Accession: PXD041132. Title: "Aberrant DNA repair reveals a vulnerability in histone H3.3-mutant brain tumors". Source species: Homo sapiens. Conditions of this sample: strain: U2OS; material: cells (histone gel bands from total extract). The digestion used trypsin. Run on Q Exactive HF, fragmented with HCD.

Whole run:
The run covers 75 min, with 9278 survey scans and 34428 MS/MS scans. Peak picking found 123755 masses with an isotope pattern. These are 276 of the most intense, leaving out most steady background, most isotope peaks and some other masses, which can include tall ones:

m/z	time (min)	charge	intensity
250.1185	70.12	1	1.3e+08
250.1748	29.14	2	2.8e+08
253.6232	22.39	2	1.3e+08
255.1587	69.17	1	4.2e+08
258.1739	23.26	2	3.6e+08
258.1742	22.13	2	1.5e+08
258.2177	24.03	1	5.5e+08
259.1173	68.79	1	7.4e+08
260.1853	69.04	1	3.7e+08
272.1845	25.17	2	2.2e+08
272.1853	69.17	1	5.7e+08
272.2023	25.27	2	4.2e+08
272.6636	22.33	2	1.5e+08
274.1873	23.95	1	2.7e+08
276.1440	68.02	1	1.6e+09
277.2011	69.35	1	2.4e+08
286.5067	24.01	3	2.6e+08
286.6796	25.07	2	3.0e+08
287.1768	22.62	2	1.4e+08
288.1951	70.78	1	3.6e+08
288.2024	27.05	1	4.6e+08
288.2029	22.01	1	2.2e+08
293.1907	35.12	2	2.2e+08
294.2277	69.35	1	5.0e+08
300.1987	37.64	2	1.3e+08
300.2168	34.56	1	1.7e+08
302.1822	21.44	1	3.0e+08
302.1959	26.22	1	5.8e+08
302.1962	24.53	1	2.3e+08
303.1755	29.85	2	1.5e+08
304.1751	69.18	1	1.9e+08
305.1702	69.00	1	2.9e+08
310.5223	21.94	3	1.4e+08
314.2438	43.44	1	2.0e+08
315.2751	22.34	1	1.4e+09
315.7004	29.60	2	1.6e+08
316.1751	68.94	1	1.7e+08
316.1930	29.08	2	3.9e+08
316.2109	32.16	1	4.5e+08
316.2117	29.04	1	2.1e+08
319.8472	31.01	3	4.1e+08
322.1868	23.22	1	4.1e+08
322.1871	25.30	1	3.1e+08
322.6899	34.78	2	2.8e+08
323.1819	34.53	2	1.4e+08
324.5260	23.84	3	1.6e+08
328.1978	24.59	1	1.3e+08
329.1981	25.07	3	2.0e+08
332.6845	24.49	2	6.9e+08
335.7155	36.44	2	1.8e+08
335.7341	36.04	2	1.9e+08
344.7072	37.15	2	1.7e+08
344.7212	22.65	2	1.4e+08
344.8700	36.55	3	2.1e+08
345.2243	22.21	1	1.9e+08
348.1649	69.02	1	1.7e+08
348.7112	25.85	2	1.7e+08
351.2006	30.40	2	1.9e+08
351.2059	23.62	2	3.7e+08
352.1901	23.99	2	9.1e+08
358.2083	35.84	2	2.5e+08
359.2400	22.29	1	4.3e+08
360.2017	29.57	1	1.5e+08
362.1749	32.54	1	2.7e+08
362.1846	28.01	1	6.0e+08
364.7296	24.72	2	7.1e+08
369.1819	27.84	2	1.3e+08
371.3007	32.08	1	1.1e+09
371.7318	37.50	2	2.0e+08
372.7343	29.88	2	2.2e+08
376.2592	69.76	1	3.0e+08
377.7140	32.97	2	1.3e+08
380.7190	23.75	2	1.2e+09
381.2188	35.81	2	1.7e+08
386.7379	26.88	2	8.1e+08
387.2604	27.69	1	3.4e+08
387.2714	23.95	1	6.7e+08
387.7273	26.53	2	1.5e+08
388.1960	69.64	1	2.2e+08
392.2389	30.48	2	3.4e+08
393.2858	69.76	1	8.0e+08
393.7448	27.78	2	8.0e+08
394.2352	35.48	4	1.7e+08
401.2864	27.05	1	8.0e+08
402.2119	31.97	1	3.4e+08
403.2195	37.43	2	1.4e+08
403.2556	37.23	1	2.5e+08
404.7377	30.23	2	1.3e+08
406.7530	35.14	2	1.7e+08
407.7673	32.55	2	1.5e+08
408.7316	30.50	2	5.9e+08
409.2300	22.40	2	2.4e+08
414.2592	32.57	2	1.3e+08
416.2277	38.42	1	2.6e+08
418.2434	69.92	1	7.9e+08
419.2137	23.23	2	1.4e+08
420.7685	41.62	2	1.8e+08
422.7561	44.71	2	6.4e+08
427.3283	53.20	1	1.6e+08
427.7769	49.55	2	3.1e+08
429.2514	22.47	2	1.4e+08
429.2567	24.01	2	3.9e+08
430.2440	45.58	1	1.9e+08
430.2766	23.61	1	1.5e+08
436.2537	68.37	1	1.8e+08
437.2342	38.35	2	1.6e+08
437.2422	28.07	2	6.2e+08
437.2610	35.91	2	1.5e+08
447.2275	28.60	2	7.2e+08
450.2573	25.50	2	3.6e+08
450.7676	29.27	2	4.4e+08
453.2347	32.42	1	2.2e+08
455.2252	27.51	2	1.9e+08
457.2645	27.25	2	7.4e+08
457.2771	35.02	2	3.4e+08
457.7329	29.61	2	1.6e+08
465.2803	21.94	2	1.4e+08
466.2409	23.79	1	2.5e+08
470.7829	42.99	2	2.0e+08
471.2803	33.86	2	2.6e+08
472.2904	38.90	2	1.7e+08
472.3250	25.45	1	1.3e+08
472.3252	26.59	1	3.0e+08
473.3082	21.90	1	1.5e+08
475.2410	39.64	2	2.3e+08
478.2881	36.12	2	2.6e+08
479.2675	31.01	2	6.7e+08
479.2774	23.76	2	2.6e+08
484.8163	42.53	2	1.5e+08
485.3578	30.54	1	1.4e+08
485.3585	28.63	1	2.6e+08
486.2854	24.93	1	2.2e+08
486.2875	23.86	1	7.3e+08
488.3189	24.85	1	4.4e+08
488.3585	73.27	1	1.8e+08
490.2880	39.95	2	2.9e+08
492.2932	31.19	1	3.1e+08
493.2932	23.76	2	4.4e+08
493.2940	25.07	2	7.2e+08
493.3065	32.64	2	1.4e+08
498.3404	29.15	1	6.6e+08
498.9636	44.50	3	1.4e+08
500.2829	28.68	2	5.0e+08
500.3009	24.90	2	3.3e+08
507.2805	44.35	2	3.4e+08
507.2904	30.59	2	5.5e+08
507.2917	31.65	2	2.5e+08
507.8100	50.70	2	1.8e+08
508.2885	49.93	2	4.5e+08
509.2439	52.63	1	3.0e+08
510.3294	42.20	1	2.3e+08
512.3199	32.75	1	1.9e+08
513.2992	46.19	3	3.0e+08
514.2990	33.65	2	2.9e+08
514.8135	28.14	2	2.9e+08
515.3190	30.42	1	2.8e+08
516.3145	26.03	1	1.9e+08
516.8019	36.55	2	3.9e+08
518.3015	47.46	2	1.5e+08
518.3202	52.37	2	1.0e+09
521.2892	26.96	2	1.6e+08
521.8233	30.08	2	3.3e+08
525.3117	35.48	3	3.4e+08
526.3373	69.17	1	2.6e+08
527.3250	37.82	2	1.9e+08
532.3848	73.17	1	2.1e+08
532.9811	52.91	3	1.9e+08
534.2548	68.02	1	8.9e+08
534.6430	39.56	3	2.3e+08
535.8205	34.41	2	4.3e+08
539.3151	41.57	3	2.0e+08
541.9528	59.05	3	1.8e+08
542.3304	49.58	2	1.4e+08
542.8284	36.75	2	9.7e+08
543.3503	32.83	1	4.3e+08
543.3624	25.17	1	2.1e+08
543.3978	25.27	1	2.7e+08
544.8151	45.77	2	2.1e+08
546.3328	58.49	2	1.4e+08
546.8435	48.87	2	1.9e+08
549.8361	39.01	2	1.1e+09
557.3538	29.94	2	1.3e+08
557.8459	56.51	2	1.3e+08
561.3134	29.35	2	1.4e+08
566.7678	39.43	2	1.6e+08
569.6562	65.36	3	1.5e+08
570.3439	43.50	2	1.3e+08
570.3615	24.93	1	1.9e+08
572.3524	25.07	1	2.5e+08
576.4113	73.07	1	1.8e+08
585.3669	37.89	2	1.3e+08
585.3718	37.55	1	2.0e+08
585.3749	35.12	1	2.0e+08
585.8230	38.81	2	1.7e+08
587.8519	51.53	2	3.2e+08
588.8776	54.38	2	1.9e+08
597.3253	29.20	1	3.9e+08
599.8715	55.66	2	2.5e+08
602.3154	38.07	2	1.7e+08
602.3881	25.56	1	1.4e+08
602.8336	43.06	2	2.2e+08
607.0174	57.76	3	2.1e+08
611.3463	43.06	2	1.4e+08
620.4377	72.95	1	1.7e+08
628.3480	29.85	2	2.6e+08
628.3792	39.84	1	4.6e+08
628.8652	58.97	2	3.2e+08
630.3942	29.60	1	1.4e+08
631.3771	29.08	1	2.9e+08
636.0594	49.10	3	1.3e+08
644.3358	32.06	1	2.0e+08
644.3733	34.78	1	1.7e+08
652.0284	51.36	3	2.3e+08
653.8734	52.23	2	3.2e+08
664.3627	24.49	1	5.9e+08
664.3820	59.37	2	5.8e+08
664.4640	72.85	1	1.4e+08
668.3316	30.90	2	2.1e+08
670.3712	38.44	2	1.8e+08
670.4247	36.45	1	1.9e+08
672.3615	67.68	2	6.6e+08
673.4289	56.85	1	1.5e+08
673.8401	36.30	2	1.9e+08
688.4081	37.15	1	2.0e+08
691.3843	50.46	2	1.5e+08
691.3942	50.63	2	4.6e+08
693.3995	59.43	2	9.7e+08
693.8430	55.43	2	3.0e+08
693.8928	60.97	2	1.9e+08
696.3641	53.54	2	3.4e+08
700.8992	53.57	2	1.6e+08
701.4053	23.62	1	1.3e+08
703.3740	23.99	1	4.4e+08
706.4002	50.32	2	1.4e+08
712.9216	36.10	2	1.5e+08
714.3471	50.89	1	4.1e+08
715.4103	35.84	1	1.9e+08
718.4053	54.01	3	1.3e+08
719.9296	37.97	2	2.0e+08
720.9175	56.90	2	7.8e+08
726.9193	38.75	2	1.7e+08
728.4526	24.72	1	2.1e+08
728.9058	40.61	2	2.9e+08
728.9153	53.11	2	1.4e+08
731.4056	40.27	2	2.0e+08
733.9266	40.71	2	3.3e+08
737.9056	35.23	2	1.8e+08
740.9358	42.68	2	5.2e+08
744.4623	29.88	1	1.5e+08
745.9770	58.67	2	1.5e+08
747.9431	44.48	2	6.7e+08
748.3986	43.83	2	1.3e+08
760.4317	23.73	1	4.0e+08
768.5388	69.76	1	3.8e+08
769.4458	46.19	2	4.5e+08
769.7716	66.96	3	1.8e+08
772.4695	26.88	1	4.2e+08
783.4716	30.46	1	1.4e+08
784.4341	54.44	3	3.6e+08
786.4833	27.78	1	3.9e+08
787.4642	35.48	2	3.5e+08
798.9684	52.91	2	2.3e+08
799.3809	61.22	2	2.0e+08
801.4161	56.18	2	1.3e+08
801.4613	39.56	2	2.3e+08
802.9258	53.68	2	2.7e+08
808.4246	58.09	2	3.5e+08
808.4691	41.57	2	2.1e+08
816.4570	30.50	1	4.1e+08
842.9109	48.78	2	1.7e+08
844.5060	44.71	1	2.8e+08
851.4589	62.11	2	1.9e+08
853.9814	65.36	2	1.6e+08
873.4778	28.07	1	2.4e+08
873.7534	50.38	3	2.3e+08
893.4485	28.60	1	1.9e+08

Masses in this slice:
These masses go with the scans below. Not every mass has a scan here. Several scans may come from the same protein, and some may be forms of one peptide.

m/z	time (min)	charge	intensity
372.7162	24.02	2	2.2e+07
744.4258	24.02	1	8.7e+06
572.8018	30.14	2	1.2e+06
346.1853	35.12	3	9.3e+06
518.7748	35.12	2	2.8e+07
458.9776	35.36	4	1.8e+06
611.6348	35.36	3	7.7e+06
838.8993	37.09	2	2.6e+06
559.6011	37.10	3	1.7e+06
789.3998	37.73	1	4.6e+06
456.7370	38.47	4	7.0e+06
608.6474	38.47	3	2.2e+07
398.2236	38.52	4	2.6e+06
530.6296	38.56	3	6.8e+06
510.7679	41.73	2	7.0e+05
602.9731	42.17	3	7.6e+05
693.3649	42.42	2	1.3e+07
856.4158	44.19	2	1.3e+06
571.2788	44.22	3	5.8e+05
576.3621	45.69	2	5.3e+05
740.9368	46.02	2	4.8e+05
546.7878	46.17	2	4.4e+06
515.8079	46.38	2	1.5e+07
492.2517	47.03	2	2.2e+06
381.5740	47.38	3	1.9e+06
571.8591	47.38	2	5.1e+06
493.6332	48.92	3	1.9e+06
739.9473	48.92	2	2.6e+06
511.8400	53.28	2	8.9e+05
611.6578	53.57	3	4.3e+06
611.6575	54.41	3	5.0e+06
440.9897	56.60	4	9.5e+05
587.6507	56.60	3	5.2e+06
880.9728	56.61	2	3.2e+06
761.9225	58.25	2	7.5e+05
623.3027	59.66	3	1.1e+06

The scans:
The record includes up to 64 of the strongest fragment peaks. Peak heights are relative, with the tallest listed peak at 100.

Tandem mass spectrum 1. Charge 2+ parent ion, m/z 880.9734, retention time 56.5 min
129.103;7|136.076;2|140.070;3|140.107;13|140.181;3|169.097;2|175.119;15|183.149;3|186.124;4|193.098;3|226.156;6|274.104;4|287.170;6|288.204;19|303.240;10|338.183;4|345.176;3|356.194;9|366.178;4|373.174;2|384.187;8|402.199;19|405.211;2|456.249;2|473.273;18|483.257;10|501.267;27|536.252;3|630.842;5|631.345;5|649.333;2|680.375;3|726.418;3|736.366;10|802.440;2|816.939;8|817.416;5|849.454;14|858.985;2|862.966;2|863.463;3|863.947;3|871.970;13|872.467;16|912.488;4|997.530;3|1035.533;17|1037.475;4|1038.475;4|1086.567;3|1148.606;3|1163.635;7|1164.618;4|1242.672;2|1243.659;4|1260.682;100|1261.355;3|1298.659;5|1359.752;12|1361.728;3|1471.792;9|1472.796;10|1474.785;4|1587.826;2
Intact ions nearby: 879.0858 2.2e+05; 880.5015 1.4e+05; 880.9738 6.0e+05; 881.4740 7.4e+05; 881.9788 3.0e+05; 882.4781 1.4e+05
Peak assignments: b2-NH3 169.097 | y1 175.119 | b2 186.124 | internal PK 226.156 | internal GTD 274.104 | b3 287.170 | internal GTDV 373.174 | b4-H2O 384.187 | b4 402.199 | y3 405.211 | a5 473.273 | b5-H2O 483.257 | b5 501.267 | y4 536.252 | y10²⁺ 630.842 | y10²⁺ 13C 631.345 | y5 649.333 | y11²⁺ 680.375 | b7 726.418 | y6 736.366 | y14²⁺ 816.939 | y7 849.454 | p-H2O²⁺ 871.970 | p-NH3²⁺ 872.467 | b8 912.488 | y8 1035.533 | y9 1163.635 | y10-H2O 1242.672 | y10-NH3 1243.659 | y10 1260.682 | y11 1359.752 | y12 1474.785
Plausible peptides:
* KGTDVPKWISIMTER (very high, 99%)
Protein: Annexin A2 (ANXA2, P07355) (or a close relative)

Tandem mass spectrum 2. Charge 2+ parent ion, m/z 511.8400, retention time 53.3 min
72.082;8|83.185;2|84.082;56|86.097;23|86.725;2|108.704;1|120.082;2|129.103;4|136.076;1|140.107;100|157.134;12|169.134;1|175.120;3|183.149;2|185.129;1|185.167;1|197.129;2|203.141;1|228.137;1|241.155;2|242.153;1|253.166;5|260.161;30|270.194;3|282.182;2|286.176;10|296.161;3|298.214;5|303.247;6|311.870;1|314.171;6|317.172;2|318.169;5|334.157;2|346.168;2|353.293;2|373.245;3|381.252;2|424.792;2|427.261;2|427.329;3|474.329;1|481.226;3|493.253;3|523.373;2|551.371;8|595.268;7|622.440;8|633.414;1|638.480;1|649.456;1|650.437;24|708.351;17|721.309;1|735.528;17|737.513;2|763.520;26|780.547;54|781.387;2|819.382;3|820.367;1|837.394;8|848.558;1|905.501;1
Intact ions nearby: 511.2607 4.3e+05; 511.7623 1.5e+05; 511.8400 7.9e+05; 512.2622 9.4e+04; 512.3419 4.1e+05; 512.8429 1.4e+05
Peak assignments: V immonium 72.082 | L/I immonium 86.097 | b2-NH3 253.166 | y2 260.161 | b2 270.194 | internal PIA 282.182 | y3 373.245 | internal PIAV 381.252 | b8²⁺ 474.329 | a5 523.373 | b5 551.371 | a6 622.440 | b6-NH3 633.414 | b6 650.437 | a7 735.528 | b7 763.520
Plausible peptides:
* LRPIAVIK[Propionyl]G (high, 90%)
Protein: RNA-splicing ligase RtcB homolog (RTCB, Q9Y3I0)

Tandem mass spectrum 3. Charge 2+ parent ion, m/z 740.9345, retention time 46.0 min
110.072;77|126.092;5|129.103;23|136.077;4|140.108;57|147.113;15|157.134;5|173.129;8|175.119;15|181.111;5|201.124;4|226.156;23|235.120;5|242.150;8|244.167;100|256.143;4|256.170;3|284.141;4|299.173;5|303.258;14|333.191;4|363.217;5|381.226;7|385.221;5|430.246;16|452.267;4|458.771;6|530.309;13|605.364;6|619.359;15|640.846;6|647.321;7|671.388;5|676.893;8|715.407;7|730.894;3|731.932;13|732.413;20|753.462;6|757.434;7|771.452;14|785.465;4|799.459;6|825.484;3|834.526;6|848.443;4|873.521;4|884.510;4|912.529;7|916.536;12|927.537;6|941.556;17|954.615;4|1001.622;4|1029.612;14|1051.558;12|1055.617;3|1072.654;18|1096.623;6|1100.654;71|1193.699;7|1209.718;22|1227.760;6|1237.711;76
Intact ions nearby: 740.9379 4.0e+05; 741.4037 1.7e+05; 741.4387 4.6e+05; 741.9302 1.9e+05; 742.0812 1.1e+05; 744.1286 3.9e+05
Peak assignments: H immonium 110.072 | y1-H2O 129.103 | Y immonium 136.077 | y1 147.113 | a1 157.134 | y2-H2O 226.156 | internal HP 235.120 | y2 244.167 | y3-H2O 363.217 | y3 381.226 | internal LDR 385.221 | y4 452.267 | b7²⁺ 458.771 | b10²⁺ 619.359 | p-H2O²⁺ 731.932 | b6 753.462 | y7 799.459 | y8 912.529 | b7 916.536 | a8 1001.622 | b8 1029.612 | a9 1072.654 | b9 1100.654 | a10 1209.718 | b10 1237.711
Plausible peptides:
* K[Propionyl]LDRLAYIAHPK (moderate, 70%)
Protein: Large ribosomal subunit protein eL29 (RPL29, P47914), if the peptide is right

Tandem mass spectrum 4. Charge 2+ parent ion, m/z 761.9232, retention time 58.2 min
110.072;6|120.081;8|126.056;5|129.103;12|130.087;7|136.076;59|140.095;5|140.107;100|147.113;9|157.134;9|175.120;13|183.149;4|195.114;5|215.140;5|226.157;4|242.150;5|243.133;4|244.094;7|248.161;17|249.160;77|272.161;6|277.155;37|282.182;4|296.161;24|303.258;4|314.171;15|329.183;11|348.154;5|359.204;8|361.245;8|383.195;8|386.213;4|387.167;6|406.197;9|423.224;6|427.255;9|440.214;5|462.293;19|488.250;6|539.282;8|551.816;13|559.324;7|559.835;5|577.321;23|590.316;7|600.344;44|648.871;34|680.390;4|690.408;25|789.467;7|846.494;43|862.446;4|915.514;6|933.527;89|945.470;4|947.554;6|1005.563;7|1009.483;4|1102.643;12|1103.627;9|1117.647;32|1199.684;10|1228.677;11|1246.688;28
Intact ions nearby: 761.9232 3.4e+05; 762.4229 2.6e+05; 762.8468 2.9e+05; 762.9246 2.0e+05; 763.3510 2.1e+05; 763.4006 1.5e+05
Peak assignments: y1-H2O 129.103 | y1-NH3 130.087 | Y immonium 136.076 | y1 147.113 | internal TL 215.140 | internal LE 243.133 | y2 248.161 | a2 249.160 | internal K[Propionyl]S 272.161 | b2 277.155 | internal EK[Propionyl]-H2O 296.161 | internal EK[Propionyl] 314.171 | internal K[Propionyl]SG 329.183 | y3 361.245 | b3 406.197 | internal LEK[Propionyl] 427.255 | y4 462.293 | y10²⁺ 559.324 | y5 577.321 | b4 590.316 | y12²⁺ 680.390 | y6 690.408 | y7 789.467 | y8 846.494 | y9-H2O 915.514 | y9 933.527 | y10 1117.647 | y11-H2O 1228.677 | y11 1246.688
Plausible peptides:
* YLEK[Propionyl]SGVLDTLTK (high, 90%)
Protein: c-Myc-binding protein (MYCBP, Q99417)

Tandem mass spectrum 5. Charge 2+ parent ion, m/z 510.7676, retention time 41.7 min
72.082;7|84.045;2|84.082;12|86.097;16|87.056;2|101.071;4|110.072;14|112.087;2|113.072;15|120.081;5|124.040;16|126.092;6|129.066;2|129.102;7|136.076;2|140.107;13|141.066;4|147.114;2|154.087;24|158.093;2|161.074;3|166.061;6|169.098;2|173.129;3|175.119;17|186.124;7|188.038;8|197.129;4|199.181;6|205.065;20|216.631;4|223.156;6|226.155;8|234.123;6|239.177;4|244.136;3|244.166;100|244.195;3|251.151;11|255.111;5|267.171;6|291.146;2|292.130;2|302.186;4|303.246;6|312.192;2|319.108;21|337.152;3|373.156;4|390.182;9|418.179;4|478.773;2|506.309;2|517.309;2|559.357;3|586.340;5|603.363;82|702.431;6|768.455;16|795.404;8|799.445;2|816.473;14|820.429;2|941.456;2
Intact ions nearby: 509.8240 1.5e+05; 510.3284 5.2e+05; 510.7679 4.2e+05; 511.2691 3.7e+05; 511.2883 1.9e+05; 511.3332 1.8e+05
Peak assignments: V immonium 72.082 | N immonium 87.056 | R-NH3 immonium 112.087 | F immonium 120.081 | b2-CH4SO 141.066 | y1-NH3 158.093 | y1 175.119 | b2 205.065 | b3-CH4SO 255.111 | y4²⁺ 302.186 | b3 319.108 | a4 390.182 | b4 418.179 | p-CH4SO²⁺ 478.773 | y3 506.309 | y4-NH3 586.340 | y4 603.363 | y5 702.431 | y6-NH3 799.445 | y6 816.473
Plausible peptides:
* GM[Oxidation]NVPFK[Propionyl]R (high, 90%)
Protein: Ragulator complex protein LAMTOR4 (LAMTOR4, Q0VGL1)

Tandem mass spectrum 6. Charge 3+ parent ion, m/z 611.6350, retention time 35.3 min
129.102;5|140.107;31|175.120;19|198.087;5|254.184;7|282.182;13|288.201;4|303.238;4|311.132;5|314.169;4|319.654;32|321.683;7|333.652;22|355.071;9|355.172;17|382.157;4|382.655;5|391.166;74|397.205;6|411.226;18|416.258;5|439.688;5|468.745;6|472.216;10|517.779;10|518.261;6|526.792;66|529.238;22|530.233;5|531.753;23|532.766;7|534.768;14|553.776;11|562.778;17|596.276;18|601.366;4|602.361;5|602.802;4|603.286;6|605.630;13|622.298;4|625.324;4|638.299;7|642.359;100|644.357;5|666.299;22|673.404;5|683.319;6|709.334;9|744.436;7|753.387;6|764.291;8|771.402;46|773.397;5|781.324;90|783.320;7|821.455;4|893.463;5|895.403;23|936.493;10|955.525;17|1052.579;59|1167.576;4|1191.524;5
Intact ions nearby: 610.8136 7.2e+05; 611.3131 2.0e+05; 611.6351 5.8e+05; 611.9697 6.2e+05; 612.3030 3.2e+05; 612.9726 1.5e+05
Peak assignments: y1 175.120 | internal PK[Propionyl] 282.182 | y2 288.201 | internal K[Propionyl]E 314.169 | y5²⁺ 321.683 | b6²⁺ 333.652 | b7-H2O²⁺ 382.157 | b7-NH3²⁺ 382.655 | b7²⁺ 391.166 | internal PK[Propionyl]E 411.226 | y3 416.258 | b8²⁺ 439.688 | b4 472.216 | y8²⁺ 526.792 | b5 529.238 | b9²⁺ 531.753 | b10²⁺ 596.276 | p-H2O³⁺ 605.630 | a6 638.299 | y5 642.359 | b6 666.299 | y6-H2O 753.387 | b7-NH3 764.291 | y6 771.402 | b7 781.324 | y7 955.525 | y8 1052.579
Plausible peptides:
* RGEEGHDPK[Propionyl]EPEQLR (high, 90%)
Protein: Heterogeneous nuclear ribonucleoprotein A3 (HNRNPA3, P51991)

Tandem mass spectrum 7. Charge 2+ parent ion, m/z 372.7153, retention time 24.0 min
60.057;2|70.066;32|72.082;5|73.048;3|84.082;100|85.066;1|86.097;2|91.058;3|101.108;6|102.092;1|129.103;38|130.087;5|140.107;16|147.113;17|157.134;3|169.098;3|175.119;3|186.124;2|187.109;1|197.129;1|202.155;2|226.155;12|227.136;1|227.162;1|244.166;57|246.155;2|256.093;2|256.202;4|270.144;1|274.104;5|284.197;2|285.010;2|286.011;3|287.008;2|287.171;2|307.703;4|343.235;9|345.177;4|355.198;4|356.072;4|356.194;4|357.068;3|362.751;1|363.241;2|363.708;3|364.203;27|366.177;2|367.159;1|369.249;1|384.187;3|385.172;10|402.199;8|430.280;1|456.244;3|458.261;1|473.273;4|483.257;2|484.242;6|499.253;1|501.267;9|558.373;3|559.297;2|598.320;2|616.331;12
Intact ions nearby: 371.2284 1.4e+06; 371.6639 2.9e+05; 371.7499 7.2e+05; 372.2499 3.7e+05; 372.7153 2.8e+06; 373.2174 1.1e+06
Compared with scan 1, the neutral mass is about 1016.52 Da lighter. The peaks in common include that scan's b2, b3, b4 and b5. Moved by the same mass: that scan's y9 to 147.113 (y1 here), y10 to 244.166 (y2 here), y11 to 343.235 (y3 here), y12 to 458.261 (y4 here).
Peak assignments: P immonium 70.066 | V immonium 72.082 | K-NH3 immonium 84.082 | a1 101.108 | y1-H2O 129.103 | y1-NH3 130.087 | y1 147.113 | b2-NH3 169.098 | b2 186.124 | internal VP 197.129 | y2-H2O 226.155 | y2-NH3 227.136 | y2 244.166 | internal GTD-H2O 256.093 | b3-NH3 270.144 | internal GTD 274.104 | b3 287.171 | y3 343.235 | p-H2O²⁺ 363.708 | p-NH3²⁺ 364.203 | b4-H2O 384.187 | b4-NH3 385.172 | b4 402.199 | y4 458.261 | a5 473.273 | b5-H2O 483.257 | b5-NH3 484.242 | b5 501.267 | b6 598.320 | y6 616.331
Plausible peptides:
* KGTDVPK (very high, 99%)
Protein: Annexin A2 (ANXA2, P07355) (or a close relative)

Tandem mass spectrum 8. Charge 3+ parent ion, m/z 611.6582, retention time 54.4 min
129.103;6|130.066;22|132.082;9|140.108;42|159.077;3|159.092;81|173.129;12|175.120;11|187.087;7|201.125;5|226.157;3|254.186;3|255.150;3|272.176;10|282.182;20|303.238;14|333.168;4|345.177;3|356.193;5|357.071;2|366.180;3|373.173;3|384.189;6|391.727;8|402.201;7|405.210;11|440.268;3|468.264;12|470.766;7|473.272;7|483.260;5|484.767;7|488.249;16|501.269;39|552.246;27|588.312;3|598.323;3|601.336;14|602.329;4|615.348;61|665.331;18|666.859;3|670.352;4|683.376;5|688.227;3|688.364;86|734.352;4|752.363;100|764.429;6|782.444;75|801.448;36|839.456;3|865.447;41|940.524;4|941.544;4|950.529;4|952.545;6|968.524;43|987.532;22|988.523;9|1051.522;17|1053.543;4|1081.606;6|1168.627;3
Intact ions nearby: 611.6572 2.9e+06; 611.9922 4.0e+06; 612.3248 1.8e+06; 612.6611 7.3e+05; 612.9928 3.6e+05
Compared with scan 1, this peptide measures about 72.02 Da heavier. Shared peaks include that scan's b4, b5, y1 and y3. Shifted by that mass, divided by the ion's charge: scan 1's y10²⁺ to 666.859.
Peak assignments: internal GT 159.077 | W immonium 159.092 | internal IS-CO 173.129 | y1 175.120 | internal IS 201.125 | internal PK[Propionyl]-CO 254.186 | internal PK[Propionyl] 282.182 | y5²⁺ 333.168 | internal GTDV 373.173 | b4-H2O 384.189 | b7²⁺ 391.727 | b4 402.201 | y3 405.210 | internal PK[Propionyl]W 468.264 | a5 473.272 | b5-H2O 483.260 | b8²⁺ 484.767 | y4-CH4SO 488.249 | b5 501.269 | y4 552.246 | b6 598.323 | y5-CH4SO 601.336 | y5 665.331 | y10²⁺ 666.859 | y6-CH4SO 688.364 | y6-H2O 734.352 | y6 752.363 | b7-H2O 764.429 | b7 782.444 | y7-CH4SO 801.448 | y7 865.447 | a8 940.524 | b8 968.524 | y8-CH4SO 987.532 | y8 1051.522 | b9 1081.606
Plausible peptides:
* KGTDVPK[Propionyl]WISIM[Oxidation]TER (high, 90%)
Protein: Annexin A2 (ANXA2, P07355) (or a close relative)

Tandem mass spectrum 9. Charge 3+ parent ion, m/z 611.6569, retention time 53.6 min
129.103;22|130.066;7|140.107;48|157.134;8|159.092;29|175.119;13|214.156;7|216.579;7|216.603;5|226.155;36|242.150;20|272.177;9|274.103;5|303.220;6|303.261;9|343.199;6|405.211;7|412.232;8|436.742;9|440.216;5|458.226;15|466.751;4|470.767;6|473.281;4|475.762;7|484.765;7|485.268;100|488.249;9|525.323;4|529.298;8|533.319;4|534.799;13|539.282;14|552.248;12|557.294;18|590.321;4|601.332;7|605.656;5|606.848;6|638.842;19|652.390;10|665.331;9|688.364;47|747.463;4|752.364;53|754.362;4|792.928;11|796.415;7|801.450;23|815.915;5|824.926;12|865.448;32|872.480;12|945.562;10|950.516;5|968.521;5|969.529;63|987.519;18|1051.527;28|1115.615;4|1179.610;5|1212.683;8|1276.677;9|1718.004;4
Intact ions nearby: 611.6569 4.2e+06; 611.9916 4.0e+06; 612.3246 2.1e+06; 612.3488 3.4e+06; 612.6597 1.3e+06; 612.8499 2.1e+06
Same precursor as scan 8. A modification may sit on another residue here, which would move the fragments between the two sites. Recurring here: that scan's b8²⁺, y1, y3, y4, y5, y6, y7 and y8.
Peak assignments: a1 157.134 | W immonium 159.092 | y1 175.119 | a2 214.156 | internal PK 226.155 | b2 242.150 | internal GTD 274.103 | b3 343.199 | y3 405.211 | b4-H2O 440.216 | b4 458.226 | b8-H2O²⁺ 475.762 | b8²⁺ 484.765 | y4-CH4SO 488.249 | internal PKWI 525.323 | a5 529.298 | b5-H2O 539.282 | y4 552.248 | b5 557.294 | y9²⁺ 590.321 | y5-CH4SO 601.332 | p-H2O³⁺ 605.656 | y10²⁺ 638.842 | y5 665.331 | y6-CH4SO 688.364 | y6 752.364 | y14-CH4SO²⁺ 792.928 | y13²⁺ 796.415 | y7-CH4SO 801.450 | y14-H2O²⁺ 815.915 | y14²⁺ 824.926 | y7 865.448 | b8-H2O 950.516 | b8 968.521 | y8 1051.527 | y10-CH4SO 1212.683 | y10 1276.677
Plausible peptides:
* K[Propionyl]GTDVPKWISIM[Oxidation]TER (moderate, 65%)
* [Propionyl]-KGTDVPKWISIM[Oxidation]TER (very low, 20%)
Protein: Annexin A2 (ANXA2, P07355) (or a close relative)

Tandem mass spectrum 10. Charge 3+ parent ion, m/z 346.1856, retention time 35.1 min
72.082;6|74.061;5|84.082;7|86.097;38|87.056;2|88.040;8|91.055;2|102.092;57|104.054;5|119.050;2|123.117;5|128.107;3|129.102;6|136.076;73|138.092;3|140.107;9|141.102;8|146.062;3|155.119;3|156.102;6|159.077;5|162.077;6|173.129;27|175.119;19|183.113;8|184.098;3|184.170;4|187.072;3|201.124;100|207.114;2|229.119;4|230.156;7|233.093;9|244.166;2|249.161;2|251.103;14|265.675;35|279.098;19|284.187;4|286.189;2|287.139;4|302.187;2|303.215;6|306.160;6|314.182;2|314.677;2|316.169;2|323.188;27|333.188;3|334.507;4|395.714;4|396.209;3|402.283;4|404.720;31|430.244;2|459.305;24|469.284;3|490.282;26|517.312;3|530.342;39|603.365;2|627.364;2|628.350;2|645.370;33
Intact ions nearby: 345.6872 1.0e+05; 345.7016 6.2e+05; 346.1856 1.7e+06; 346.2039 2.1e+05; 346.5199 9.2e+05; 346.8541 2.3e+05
Peak assignments: V immonium 72.082 | K-NH3 immonium 84.082 | L/I immonium 86.097 | a1 88.040 | Y immonium 136.076 | internal DA-CO 159.077 | y1 175.119 | internal DA 187.072 | a2 201.124 | b2 229.119 | y4²⁺ 230.156 | internal YD-CO 251.103 | y5²⁺ 265.675 | internal YD 279.098 | y2-NH3 286.189 | y2 303.215 | y6-H2O²⁺ 314.182 | y6-NH3²⁺ 314.677 | y6²⁺ 323.188 | y7-H2O²⁺ 395.714 | y7-NH3²⁺ 396.209 | y3 402.283 | y7²⁺ 404.720 | y4 459.305 | y5 530.342 | y6-H2O 627.364 | y6 645.370
Plausible peptides:
* DLYDAGVKR (very high, 99%)
Protein: Annexin A2 (ANXA2, P07355) (or a close relative)

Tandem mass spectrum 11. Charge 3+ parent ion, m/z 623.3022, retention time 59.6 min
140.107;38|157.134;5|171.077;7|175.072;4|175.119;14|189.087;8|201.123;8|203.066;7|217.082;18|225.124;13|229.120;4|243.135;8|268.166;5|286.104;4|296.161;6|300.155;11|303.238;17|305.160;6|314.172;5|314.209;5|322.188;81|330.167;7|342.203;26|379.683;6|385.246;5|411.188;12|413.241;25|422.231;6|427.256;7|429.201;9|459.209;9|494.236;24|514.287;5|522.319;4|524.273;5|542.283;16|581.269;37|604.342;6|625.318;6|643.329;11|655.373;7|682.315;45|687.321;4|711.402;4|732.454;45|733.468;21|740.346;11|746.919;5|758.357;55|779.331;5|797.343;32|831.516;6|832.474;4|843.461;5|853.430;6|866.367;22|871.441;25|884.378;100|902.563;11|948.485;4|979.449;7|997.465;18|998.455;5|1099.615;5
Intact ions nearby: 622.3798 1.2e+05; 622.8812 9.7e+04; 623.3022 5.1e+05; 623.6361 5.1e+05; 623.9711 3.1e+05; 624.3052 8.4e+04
Peak assignments: internal SD-CO 175.072 | y1 175.119 | a2 189.087 | internal IS 201.123 | internal SD 203.066 | b2 217.082 | internal LE-H2O 225.124 | internal DL 229.120 | internal LE 243.135 | internal EK[Propionyl]-H2O 296.161 | internal K[Propionyl]D 300.155 | y2-NH3 305.160 | internal EK[Propionyl] 314.172 | internal IIS 314.209 | y2 322.188 | b3 330.167 | internal DII 342.203 | b6²⁺ 379.683 | internal EK[Propionyl]D-H2O 411.188 | internal K[Propionyl]DI 413.241 | internal LEK[Propionyl] 427.256 | internal EK[Propionyl]D 429.201 | b4 459.209 | y4 494.236 | internal DLEK[Propionyl] 542.283 | y5 581.269 | b5-H2O 625.318 | b5 643.329 | y6 682.315 | b6-H2O 740.346 | b6 758.357 | y7-H2O 779.331 | y7 797.343 | b7-H2O 853.430 | y8-H2O 866.367 | b7 871.441 | y8 884.378 | y9-H2O 979.449 | y9 997.465
Plausible peptides:
* TDLEK[Propionyl]DIISDTSGDFR (high, 90%)
Protein: Annexin A2 (ANXA2, P07355) (or a close relative)

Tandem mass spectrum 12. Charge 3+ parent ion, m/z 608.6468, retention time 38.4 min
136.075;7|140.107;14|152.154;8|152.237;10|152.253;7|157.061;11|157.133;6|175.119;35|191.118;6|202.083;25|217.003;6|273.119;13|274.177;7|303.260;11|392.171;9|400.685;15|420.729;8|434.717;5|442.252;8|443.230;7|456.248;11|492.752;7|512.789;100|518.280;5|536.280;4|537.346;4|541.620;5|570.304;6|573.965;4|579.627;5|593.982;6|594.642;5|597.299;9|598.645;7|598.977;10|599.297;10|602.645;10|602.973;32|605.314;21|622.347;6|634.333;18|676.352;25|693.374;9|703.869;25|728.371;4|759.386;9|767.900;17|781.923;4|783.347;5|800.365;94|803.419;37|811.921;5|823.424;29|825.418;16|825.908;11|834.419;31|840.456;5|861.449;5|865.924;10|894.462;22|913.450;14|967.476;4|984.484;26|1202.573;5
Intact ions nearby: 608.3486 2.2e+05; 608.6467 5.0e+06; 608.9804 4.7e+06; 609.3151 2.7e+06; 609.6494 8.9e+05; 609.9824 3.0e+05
Peak assignments: Y immonium 136.075 | y1 175.119 | b2 202.083 | b3 273.119 | b7-NH3²⁺ 392.171 | b7²⁺ 400.685 | y6²⁺ 420.729 | y3-NH3 442.252 | y7²⁺ 456.248 | b9²⁺ 492.752 | y8²⁺ 512.789 | y13³⁺ 541.620 | y9²⁺ 570.304 | p-H2O³⁺ 602.645 | p-NH3³⁺ 602.973 | y4-NH3 605.314 | y4 622.347 | y10²⁺ 634.333 | y5-NH3 676.352 | y5 693.374 | y11-NH3²⁺ 703.869 | y12-NH3²⁺ 767.900 | b7-NH3 783.347 | b7 800.365 | y13-NH3²⁺ 803.419 | y13²⁺ 811.921 | y6-NH3 823.424 | b14²⁺ 825.418 | y6 840.456 | y7-NH3 894.462 | b8 913.450 | b9-NH3 967.476 | b9 984.484
Plausible peptides:
* SNAQRQDIAFAYQRR (very high, 99%)
Protein: Annexin A2 (ANXA2, P07355)

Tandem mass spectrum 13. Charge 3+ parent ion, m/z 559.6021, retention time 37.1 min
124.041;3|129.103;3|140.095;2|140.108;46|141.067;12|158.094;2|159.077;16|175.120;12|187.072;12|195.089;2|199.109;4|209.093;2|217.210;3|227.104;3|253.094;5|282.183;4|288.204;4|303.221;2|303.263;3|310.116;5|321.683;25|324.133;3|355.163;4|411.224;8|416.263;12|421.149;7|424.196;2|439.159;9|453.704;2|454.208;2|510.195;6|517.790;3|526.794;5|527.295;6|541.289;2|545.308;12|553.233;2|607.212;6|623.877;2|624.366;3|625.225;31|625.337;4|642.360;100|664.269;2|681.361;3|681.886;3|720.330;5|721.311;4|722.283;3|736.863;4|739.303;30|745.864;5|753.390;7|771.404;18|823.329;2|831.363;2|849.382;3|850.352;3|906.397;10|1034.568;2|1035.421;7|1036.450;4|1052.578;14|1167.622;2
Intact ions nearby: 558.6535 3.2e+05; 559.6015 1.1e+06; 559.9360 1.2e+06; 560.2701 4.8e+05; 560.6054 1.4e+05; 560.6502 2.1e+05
Against scan 6, the neutral mass is about 156.10 Da lighter. The peaks in common include scan 6's y1, y2, y3, y5, y5²⁺, y6, y8 and y8²⁺. Shifted by that mass, divided by the ion's charge: scan 6's b6 to 510.195 (b5 here), b7 to 625.225 (b6 here), b9²⁺ to 453.704 (b8²⁺ here).
Peak assignments: y1-NH3 158.094 | a2 159.077 | y1 175.120 | b2 187.072 | internal GH 195.089 | internal EP-CO 199.109 | internal EP-H2O 209.093 | internal EP 227.104 | internal HD 253.094 | internal PK[Propionyl] 282.183 | y2 288.204 | internal GHD 310.116 | y5²⁺ 321.683 | internal EGH 324.133 | internal PEQ 355.163 | internal PK[Propionyl]E 411.224 | y3 416.263 | internal EGHD 439.159 | b8²⁺ 453.704 | b8²⁺ 13C 454.208 | b5 510.195 | y8-H2O²⁺ 517.790 | y8²⁺ 526.794 | y4-H2O 527.295 | y4 545.308 | b6-H2O 607.212 | b6 625.225 | y5-NH3 625.337 | y5 642.360 | b7 722.283 | y12-H2O²⁺ 736.863 | y12²⁺ 745.864 | y6-H2O 753.390 | y6 771.404 | b8 906.397 | y8-H2O 1034.568 | y8 1052.578
Plausible peptides:
* GEEGHDPK[Propionyl]EPEQLR (high, 90%)
Protein: Heterogeneous nuclear ribonucleoprotein A3 (HNRNPA3, P51991)

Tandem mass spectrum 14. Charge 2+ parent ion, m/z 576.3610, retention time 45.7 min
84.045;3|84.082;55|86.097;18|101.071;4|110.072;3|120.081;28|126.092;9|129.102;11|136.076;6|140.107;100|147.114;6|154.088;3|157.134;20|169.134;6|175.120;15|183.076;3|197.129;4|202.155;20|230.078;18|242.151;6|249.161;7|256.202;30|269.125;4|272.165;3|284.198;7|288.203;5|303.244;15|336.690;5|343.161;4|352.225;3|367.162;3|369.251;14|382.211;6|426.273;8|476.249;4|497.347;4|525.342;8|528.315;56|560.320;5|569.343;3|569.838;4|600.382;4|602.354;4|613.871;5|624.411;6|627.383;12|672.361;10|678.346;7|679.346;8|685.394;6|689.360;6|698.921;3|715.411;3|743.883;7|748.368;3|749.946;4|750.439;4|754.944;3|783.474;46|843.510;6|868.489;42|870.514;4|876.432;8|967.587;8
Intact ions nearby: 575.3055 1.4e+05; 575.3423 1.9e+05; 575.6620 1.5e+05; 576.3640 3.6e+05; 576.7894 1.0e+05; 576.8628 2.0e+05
Peak assignments: K-NH3 immonium 84.082 | L/I immonium 86.097 | y1-H2O 129.102 | y1 147.114 | a1 157.134 | internal PGGG 269.125 | b2-NH3 352.225 | b2 369.251 | internal PGGGL 382.211 | b3 426.273 | a4 497.347 | b4 525.342 | y6 528.315 | b5 624.411 | y7 627.383 | y9 783.474 | y10 967.587
Plausible peptides:
* K[Propionyl]K[Propionyl]GVVPGGGLK (high, 90%)
Protein: Eukaryotic translation initiation factor 3 subunit J (EIF3J, O75822)

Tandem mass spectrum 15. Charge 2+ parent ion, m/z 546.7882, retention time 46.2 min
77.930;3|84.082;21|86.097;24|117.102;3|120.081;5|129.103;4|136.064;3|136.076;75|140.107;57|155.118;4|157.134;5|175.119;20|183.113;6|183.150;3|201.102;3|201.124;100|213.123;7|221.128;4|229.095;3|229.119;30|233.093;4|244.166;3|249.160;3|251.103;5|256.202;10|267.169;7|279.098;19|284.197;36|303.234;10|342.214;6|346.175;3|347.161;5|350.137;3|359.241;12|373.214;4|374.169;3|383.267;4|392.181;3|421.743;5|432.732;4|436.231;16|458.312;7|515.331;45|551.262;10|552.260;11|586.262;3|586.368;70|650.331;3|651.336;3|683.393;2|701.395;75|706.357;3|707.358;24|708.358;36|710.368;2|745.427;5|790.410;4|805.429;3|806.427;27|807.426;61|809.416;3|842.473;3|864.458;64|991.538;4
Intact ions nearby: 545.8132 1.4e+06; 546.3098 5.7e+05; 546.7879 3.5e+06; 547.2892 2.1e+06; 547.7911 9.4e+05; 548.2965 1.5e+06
Against scan 10, the neutral mass is about 56.03 Da heavier. The peaks in common include scan 10's b2 and y1. Shifted by that mass: that scan's y2 to 359.241, y3 to 458.312, y4 to 515.331, y5 to 586.368, y6 to 701.395.
Peak assignments: L/I immonium 86.097 | Y immonium 136.076 | y1 175.119 | a2 201.124 | b2 229.119 | internal YD-CO 251.103 | internal VK[Propionyl]-CO 256.202 | internal YD 279.098 | internal VK[Propionyl] 284.197 | y2-NH3 342.214 | internal YDA 350.137 | y2 359.241 | b3-H2O 374.169 | b3 392.181 | y7²⁺ 432.732 | y3 458.312 | y4 515.331 | y5 586.368 | y6 701.395 | y7 864.458
Plausible peptides:
* DLYDAGVK[Propionyl]R (high, 90%)
Protein: Annexin A2 (ANXA2, P07355) (or a close relative)

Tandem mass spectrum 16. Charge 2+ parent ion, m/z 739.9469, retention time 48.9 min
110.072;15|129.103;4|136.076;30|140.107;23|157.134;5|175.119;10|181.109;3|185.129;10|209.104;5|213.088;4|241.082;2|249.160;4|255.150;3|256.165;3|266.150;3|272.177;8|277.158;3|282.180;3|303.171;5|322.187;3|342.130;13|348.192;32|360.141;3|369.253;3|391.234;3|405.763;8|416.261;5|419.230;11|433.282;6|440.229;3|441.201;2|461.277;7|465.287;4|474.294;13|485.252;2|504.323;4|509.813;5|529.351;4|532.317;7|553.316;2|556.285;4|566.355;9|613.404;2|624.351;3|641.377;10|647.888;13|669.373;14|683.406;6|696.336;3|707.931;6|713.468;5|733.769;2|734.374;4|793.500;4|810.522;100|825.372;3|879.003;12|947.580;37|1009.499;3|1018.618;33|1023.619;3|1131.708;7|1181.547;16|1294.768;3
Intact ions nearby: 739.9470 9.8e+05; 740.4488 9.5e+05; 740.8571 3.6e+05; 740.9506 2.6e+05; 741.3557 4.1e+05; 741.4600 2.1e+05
Peak assignments: H immonium 110.072 | Y immonium 136.076 | a2 157.134 | y1 175.119 | internal AH-CO 181.109 | b2 185.129 | internal AH 209.104 | internal PK[Propionyl] 282.180 | internal IAH 322.187 | b3 348.192 | y6²⁺ 405.763 | y3 416.261 | internal AYIA 419.230 | a4 433.282 | b4 461.277 | y7²⁺ 474.294 | internal YIAH 485.252 | y8²⁺ 509.813 | y4 529.351 | b5 532.317 | y9²⁺ 566.355 | a6 641.377 | y10²⁺ 647.888 | b6 669.373 | y11²⁺ 683.406 | y5 713.468 | y6-NH3 793.500 | y6 810.522 | y7 947.580 | y8 1018.618 | y9 1131.708 | y10 1294.768
Plausible peptides:
* LAYIAHPK[Propionyl]LGK[Propionyl]R (high, 90%)
Protein: Large ribosomal subunit protein eL29 (RPL29, P47914)

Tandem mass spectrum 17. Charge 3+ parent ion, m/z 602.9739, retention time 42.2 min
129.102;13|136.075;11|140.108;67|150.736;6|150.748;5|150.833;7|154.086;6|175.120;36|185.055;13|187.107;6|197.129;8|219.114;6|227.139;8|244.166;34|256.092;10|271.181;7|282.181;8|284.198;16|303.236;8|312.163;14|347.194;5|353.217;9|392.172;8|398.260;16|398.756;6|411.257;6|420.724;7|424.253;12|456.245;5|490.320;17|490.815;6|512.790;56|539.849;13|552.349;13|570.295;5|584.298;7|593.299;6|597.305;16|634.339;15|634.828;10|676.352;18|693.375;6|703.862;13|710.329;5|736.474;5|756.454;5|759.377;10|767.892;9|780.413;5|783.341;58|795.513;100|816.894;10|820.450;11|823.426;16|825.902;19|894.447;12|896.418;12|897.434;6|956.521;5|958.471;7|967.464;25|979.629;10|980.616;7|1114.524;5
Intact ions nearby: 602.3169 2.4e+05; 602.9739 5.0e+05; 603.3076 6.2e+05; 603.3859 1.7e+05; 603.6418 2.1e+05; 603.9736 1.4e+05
Compared with scan 12, the neutral mass is about 17.02 Da lighter. The peaks in common include that scan's y1, y5, y6²⁺, y7²⁺, y8²⁺, y9²⁺ and y10²⁺. Moved by the same mass, divided by the ion's charge: scan 12's b7 to 783.341, b7²⁺ to 392.172, b8 to 896.418, b9 to 967.464, b14²⁺ to 816.894.
Peak assignments: Y immonium 136.075 | y1 175.120 | b2 185.055 | internal AF 219.114 | b3 256.092 | y5²⁺ 347.194 | b7²⁺ 392.172 | y6²⁺ 420.724 | y7²⁺ 456.245 | y8²⁺ 512.790 | y9²⁺ 570.295 | p-NH3³⁺ 597.305 | y10²⁺ 634.339 | y5-NH3 676.352 | y5 693.375 | y11-NH3²⁺ 703.862 | y12-NH3²⁺ 767.892 | b7 783.341 | b14²⁺ 816.894 | y6-NH3 823.426 | y7-NH3 894.447 | b8 896.418 | b9 967.464 | b10 1114.524
Plausible peptides:
* SN[Ammonia-loss]AQRQDIAFAYQRR (low, 60%)
* SNAQRQ[Ammonia-loss]DIAFAYQRR (very low, 5%)
Protein: Annexin A2 (ANXA2, P07355), if the peptide is right

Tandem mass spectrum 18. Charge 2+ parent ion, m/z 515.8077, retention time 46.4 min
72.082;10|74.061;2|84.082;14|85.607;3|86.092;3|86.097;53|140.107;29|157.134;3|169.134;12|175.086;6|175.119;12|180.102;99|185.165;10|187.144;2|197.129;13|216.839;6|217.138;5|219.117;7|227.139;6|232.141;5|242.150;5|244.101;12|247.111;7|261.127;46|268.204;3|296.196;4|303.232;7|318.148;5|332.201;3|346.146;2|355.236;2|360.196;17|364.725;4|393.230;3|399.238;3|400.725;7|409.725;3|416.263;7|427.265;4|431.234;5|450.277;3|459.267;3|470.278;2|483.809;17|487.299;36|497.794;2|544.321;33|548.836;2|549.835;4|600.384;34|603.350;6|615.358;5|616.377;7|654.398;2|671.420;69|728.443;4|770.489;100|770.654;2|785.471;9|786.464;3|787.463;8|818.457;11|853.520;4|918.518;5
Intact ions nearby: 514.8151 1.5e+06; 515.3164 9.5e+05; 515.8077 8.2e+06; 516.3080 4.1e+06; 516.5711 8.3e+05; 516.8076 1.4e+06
Peak assignments: V immonium 72.082 | L/I immonium 86.097 | y1 175.119 | b2-CH4SO 197.129 | internal M[Oxidation]V-CO 219.117 | y2 232.141 | internal K[Propionyl]G 242.150 | internal M[Oxidation]V 247.111 | b2 261.127 | b3-CH4SO 296.196 | internal M[Oxidation]VA 318.148 | a3 332.201 | internal VALA 355.236 | b3 360.196 | y3-NH3 399.238 | y3 416.263 | y8-CH4SO²⁺ 427.265 | b4 431.234 | y8²⁺ 459.267 | y4-NH3 470.278 | p-CH4SO²⁺ 483.809 | y4 487.299 | b5 544.321 | y5 600.384 | b6 615.358 | y6-NH3 654.398 | y6 671.420 | y7 770.489
Plausible peptides:
* LM[Oxidation]VALAK[Propionyl]GR (high, 90%)
Protein: Annexin A2 (ANXA2, P07355) (or a close relative)

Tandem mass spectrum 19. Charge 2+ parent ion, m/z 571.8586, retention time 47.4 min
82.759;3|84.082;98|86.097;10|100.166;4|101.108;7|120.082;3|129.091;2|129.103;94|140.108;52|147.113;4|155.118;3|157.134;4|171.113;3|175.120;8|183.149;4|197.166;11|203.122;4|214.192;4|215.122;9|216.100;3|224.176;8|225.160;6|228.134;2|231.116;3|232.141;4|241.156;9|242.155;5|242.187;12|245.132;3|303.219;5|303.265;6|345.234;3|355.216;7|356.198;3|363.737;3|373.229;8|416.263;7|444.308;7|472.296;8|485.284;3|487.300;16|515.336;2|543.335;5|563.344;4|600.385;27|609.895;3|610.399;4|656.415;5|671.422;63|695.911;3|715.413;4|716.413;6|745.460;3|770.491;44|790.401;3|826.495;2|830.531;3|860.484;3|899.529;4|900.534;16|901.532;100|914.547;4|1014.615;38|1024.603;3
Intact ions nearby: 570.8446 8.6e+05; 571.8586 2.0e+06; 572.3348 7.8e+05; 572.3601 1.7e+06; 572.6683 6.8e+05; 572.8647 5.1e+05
Compared with scan 18, the neutral mass is about 112.10 Da heavier. Shared peaks include scan 18's y1, y2, y3, y4, y5, y6 and y7. Shifted by that mass: that scan's b2 to 373.229 (b3 here), b3 to 472.296 (b4 here), b4 to 543.335 (b5 here), b5 to 656.415 (b6 here).
Peak assignments: K-NH3 immonium 84.082 | L/I immonium 86.097 | a1 101.108 | internal VA 171.113 | y1 175.120 | internal MV-CO 203.122 | a2 214.192 | b2-H2O 224.176 | b2-NH3 225.160 | internal MV 231.116 | y2 232.141 | b2 242.187 | internal LM 245.132 | a3 345.234 | b3-H2O 355.216 | b3-NH3 356.198 | b3 373.229 | y3 416.263 | b4 472.296 | y4 487.300 | a5 515.336 | b5 543.335 | p-NH3²⁺ 563.344 | y5 600.385 | b6 656.415 | y6 671.422 | y7 770.491 | y8 901.532 | y9 1014.615
Plausible peptides:
* KLMVALAK[Propionyl]GR (high, 90%)
Protein: Annexin A2 (ANXA2, P07355) (or a close relative)

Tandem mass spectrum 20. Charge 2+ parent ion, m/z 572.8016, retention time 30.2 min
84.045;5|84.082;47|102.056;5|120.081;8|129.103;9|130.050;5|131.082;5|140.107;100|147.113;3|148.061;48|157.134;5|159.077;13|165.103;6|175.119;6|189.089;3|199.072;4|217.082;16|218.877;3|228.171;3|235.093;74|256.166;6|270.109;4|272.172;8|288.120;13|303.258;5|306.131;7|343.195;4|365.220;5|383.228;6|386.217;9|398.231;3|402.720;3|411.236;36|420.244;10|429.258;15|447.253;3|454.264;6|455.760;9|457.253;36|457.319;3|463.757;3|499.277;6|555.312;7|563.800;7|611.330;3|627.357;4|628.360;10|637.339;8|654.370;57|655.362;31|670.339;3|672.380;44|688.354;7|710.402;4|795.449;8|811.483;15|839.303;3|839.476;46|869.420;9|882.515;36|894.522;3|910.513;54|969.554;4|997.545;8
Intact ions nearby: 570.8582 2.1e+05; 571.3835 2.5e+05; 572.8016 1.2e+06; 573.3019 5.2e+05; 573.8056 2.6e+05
Peak assignments: E-H2O immonium 84.045 | E immonium 102.056 | y1-H2O 130.050 | internal AS-CO 131.082 | y1 148.061 | internal AS 159.077 | y2-H2O 217.082 | internal K[Propionyl]A-CO 228.171 | y2 235.093 | internal K[Propionyl]A 256.166 | y3-H2O 288.120 | y3 306.131 | internal PTK[Propionyl]-H2O 365.220 | internal PTK[Propionyl] 383.228 | b3 386.217 | b7-H2O²⁺ 411.236 | b7²⁺ 420.244 | a4 429.258 | internal APTK[Propionyl] 454.264 | b8²⁺ 455.760 | b4 457.253 | b9²⁺ 499.277 | p-H2O²⁺ 563.800 | b6-H2O 637.339 | y6-H2O 670.339 | y6 688.354 | a7 811.483 | b7 839.476 | a8 882.515 | b8 910.513 | a9 969.554 | b9 997.545
Plausible peptides:
* RTQAPTK[Propionyl]ASE (high, 90%)
Protein: Large ribosomal subunit protein eL29 (RPL29, P47914)

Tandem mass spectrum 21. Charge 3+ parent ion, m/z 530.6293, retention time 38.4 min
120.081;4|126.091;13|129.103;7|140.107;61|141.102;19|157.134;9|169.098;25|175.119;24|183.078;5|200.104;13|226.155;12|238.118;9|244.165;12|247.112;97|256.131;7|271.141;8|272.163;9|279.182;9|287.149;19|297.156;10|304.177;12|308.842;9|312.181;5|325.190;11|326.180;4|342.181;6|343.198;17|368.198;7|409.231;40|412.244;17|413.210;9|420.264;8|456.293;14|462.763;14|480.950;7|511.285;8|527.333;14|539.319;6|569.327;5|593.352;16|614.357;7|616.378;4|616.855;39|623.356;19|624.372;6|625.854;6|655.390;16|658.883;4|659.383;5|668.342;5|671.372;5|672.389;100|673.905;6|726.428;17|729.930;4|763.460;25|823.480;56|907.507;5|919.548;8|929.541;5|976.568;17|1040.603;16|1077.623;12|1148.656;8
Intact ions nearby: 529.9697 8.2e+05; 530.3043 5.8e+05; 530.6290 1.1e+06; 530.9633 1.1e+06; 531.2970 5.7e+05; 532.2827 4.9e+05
Peak assignments: y1 175.119 | b2-NH3 183.078 | b2 200.104 | internal PAS-H2O 238.118 | internal PAS 256.131 | b3 271.141 | internal PAQ 297.156 | b4 342.181 | y7²⁺ 412.244 | y3 456.293 | y4 527.333 | y5 655.390 | b8 668.342 | y6 726.428 | y7 823.480
Plausible peptides:
* AQAAAPASVPAQAPK[Propionyl]R (high, 90%)
Protein: Large ribosomal subunit protein eL29 (RPL29, P47914)

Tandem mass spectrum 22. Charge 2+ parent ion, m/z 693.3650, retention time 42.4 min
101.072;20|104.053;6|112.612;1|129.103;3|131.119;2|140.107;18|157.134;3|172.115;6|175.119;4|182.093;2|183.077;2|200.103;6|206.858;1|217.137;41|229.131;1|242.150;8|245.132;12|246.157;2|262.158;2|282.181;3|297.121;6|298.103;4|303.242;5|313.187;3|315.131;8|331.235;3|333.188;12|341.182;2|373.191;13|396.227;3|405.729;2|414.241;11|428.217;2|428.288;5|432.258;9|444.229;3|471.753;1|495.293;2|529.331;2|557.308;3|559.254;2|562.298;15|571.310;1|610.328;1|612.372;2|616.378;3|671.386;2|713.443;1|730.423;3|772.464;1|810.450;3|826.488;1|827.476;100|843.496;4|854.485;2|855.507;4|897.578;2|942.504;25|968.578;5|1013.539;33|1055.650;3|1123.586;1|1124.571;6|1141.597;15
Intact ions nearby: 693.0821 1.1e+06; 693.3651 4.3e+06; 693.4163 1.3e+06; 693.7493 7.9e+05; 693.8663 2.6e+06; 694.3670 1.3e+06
Peak assignments: Q immonium 101.072 | M immonium 104.053 | y1 175.119 | internal QA 200.103 | a2 217.137 | y2-NH3 229.131 | internal LQ 242.150 | b2 245.132 | y2 246.157 | internal LQA 313.187 | internal QAD 315.131 | y3 333.188 | b3 373.191 | internal PNK[Propionyl] 396.227 | y7-NH3²⁺ 405.729 | y7²⁺ 414.241 | internal LQAD 428.217 | y4 432.258 | b4 444.229 | y8²⁺ 471.753 | internal PNK[Propionyl]V 495.293 | b5 559.254 | y10-H2O²⁺ 562.298 | y5 616.378 | y6 730.423 | y7-NH3 810.450 | y7 827.476 | y8 942.504 | y9 1013.539 | y10-H2O 1123.586 | y10-NH3 1124.571 | y10 1141.597
Plausible peptides:
* MLQADPNK[Propionyl]VSAR (high, 90%)
Protein: RNA-splicing ligase RtcB homolog (RTCB, Q9Y3I0)

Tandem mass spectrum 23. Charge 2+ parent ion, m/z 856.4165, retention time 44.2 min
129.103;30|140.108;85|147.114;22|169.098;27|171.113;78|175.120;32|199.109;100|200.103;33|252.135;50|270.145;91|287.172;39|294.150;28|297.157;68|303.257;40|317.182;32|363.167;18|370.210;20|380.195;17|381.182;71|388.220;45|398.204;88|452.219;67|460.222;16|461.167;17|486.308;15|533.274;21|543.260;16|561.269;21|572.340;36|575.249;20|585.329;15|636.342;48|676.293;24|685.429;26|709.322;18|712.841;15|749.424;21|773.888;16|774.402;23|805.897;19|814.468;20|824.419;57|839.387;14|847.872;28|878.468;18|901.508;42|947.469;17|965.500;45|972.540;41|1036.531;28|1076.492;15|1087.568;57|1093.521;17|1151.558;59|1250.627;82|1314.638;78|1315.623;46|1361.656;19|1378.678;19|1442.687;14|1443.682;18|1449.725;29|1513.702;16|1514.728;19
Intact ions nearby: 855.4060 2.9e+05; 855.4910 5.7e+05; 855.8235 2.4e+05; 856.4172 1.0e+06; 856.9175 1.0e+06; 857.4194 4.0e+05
Peak assignments: y1-H2O 129.103 | y1 147.114 | internal PA 169.098 | a2 171.113 | b2 199.109 | internal AQ 200.103 | b3-H2O 252.135 | b3 270.145 | y2 294.150 | internal PAQ 297.157 | y3-CH4SO 317.182 | y3-H2O 363.167 | a4 370.210 | b4-H2O 380.195 | y3 381.182 | y4-CH4SO 388.220 | b4 398.204 | y4 452.219 | internal PAQY 460.222 | a5 533.274 | b5-H2O 543.260 | b5 561.269 | y5-CH4SO 572.340 | internal PAQYD 575.249 | y5 636.342 | b6 676.293 | y6-CH4SO 685.429 | y12-H2O²⁺ 712.841 | y6 749.424 | y14²⁺ 805.897 | y7-CH4SO 814.468 | p-CH4SO²⁺ 824.419 | y7 878.468 | y8-CH4SO 901.508 | y8 965.500 | y9-CH4SO 972.540 | y9 1036.531 | b10 1076.492 | y10-CH4SO 1087.568 | y10 1151.558 | y11-CH4SO 1250.627 | y11 1314.638 | y12 1442.687 | y12 13C 1443.682 | y13-CH4SO 1449.725
Plausible peptides:
* TPAQYDASELK[Propionyl]ASM[Oxidation]K (high, 90%)
Protein: Annexin A2 (ANXA2, P07355) (or a close relative)

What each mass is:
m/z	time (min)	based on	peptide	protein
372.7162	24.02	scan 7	KGTDVPK	ANXA2 (or a close relative)
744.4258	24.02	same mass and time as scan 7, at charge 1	KGTDVPK	ANXA2 (or a close relative)
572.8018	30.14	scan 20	RTQAPTK[Propionyl]ASE	RPL29
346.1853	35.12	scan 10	DLYDAGVKR	ANXA2 (or a close relative)
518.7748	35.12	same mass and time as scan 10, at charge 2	DLYDAGVKR	ANXA2 (or a close relative)
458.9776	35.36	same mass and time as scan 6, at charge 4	RGEEGHDPK[Propionyl]EPEQLR	HNRNPA3
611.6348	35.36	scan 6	RGEEGHDPK[Propionyl]EPEQLR	HNRNPA3
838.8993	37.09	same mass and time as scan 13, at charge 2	GEEGHDPK[Propionyl]EPEQLR	HNRNPA3
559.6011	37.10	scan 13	GEEGHDPK[Propionyl]EPEQLR	HNRNPA3
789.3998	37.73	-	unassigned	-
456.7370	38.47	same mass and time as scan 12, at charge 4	SNAQRQDIAFAYQRR	ANXA2
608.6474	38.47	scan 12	SNAQRQDIAFAYQRR	ANXA2
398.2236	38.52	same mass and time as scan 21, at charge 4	AQAAAPASVPAQAPK[Propionyl]R	RPL29
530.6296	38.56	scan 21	AQAAAPASVPAQAPK[Propionyl]R	RPL29
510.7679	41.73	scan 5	GM[Oxidation]NVPFK[Propionyl]R	LAMTOR4
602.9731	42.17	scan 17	SN[Ammonia-loss]AQRQDIAFAYQRR (uncertain)	ANXA2, if the peptide is right
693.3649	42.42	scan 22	MLQADPNK[Propionyl]VSAR	RTCB
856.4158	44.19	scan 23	TPAQYDASELK[Propionyl]ASM[Oxidation]K	ANXA2 (or a close relative)
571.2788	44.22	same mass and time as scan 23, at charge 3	TPAQYDASELK[Propionyl]ASM[Oxidation]K	ANXA2 (or a close relative)
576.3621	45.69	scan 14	K[Propionyl]K[Propionyl]GVVPGGGLK	EIF3J
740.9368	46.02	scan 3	K[Propionyl]LDRLAYIAHPK (uncertain)	RPL29, if the peptide is right
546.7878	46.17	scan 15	DLYDAGVK[Propionyl]R	ANXA2 (or a close relative)
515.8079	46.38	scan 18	LM[Oxidation]VALAK[Propionyl]GR	ANXA2 (or a close relative)
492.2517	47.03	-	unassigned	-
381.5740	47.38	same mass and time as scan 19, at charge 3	KLMVALAK[Propionyl]GR	ANXA2 (or a close relative)
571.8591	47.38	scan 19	KLMVALAK[Propionyl]GR	ANXA2 (or a close relative)
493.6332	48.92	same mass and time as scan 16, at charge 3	LAYIAHPK[Propionyl]LGK[Propionyl]R	RPL29
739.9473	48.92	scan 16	LAYIAHPK[Propionyl]LGK[Propionyl]R	RPL29
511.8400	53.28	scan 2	LRPIAVIK[Propionyl]G	RTCB
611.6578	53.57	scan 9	K[Propionyl]GTDVPKWISIM[Oxidation]TER (site uncertain)	ANXA2 (or a close relative)
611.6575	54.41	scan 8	KGTDVPK[Propionyl]WISIM[Oxidation]TER	ANXA2 (or a close relative)
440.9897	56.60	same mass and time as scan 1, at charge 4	KGTDVPKWISIMTER	ANXA2 (or a close relative)
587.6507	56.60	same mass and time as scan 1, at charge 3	KGTDVPKWISIMTER	ANXA2 (or a close relative)
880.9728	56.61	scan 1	KGTDVPKWISIMTER	ANXA2 (or a close relative)
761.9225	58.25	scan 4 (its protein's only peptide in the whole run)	YLEK[Propionyl]SGVLDTLTK	MYCBP (rests on one peptide)
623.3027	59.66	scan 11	TDLEK[Propionyl]DIISDTSGDFR	ANXA2 (or a close relative)

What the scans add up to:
- Scans 1, 7, 8, 9, 10, 11, 12, 15, 18, 19 and 23: 8 peptides of Annexin A2 (ANXA2, P07355). These scans cover residues 64-78, 105-119, 153-178 and 197-220 of its 339 residues. 7 of the peptides could also come from a close relative. Scan 17 may belong here too.
- Scans 2 and 22: 2 peptides of RNA-splicing ligase RtcB homolog (RTCB, Q9Y3I0). These scans cover residues 199-210 and 497-505 of its 505 residues.
- Scans 6 and 13: 2 peptides of Heterogeneous nuclear ribonucleoprotein A3 (HNRNPA3, P51991). These scans cover residues 21-35 of its 378 residues.
- Scans 16, 20 and 21: 3 peptides of Large ribosomal subunit protein eL29 (RPL29, P47914). These scans cover residues 96-107 and 135-159 of its 159 residues. Scan 3 may belong here too.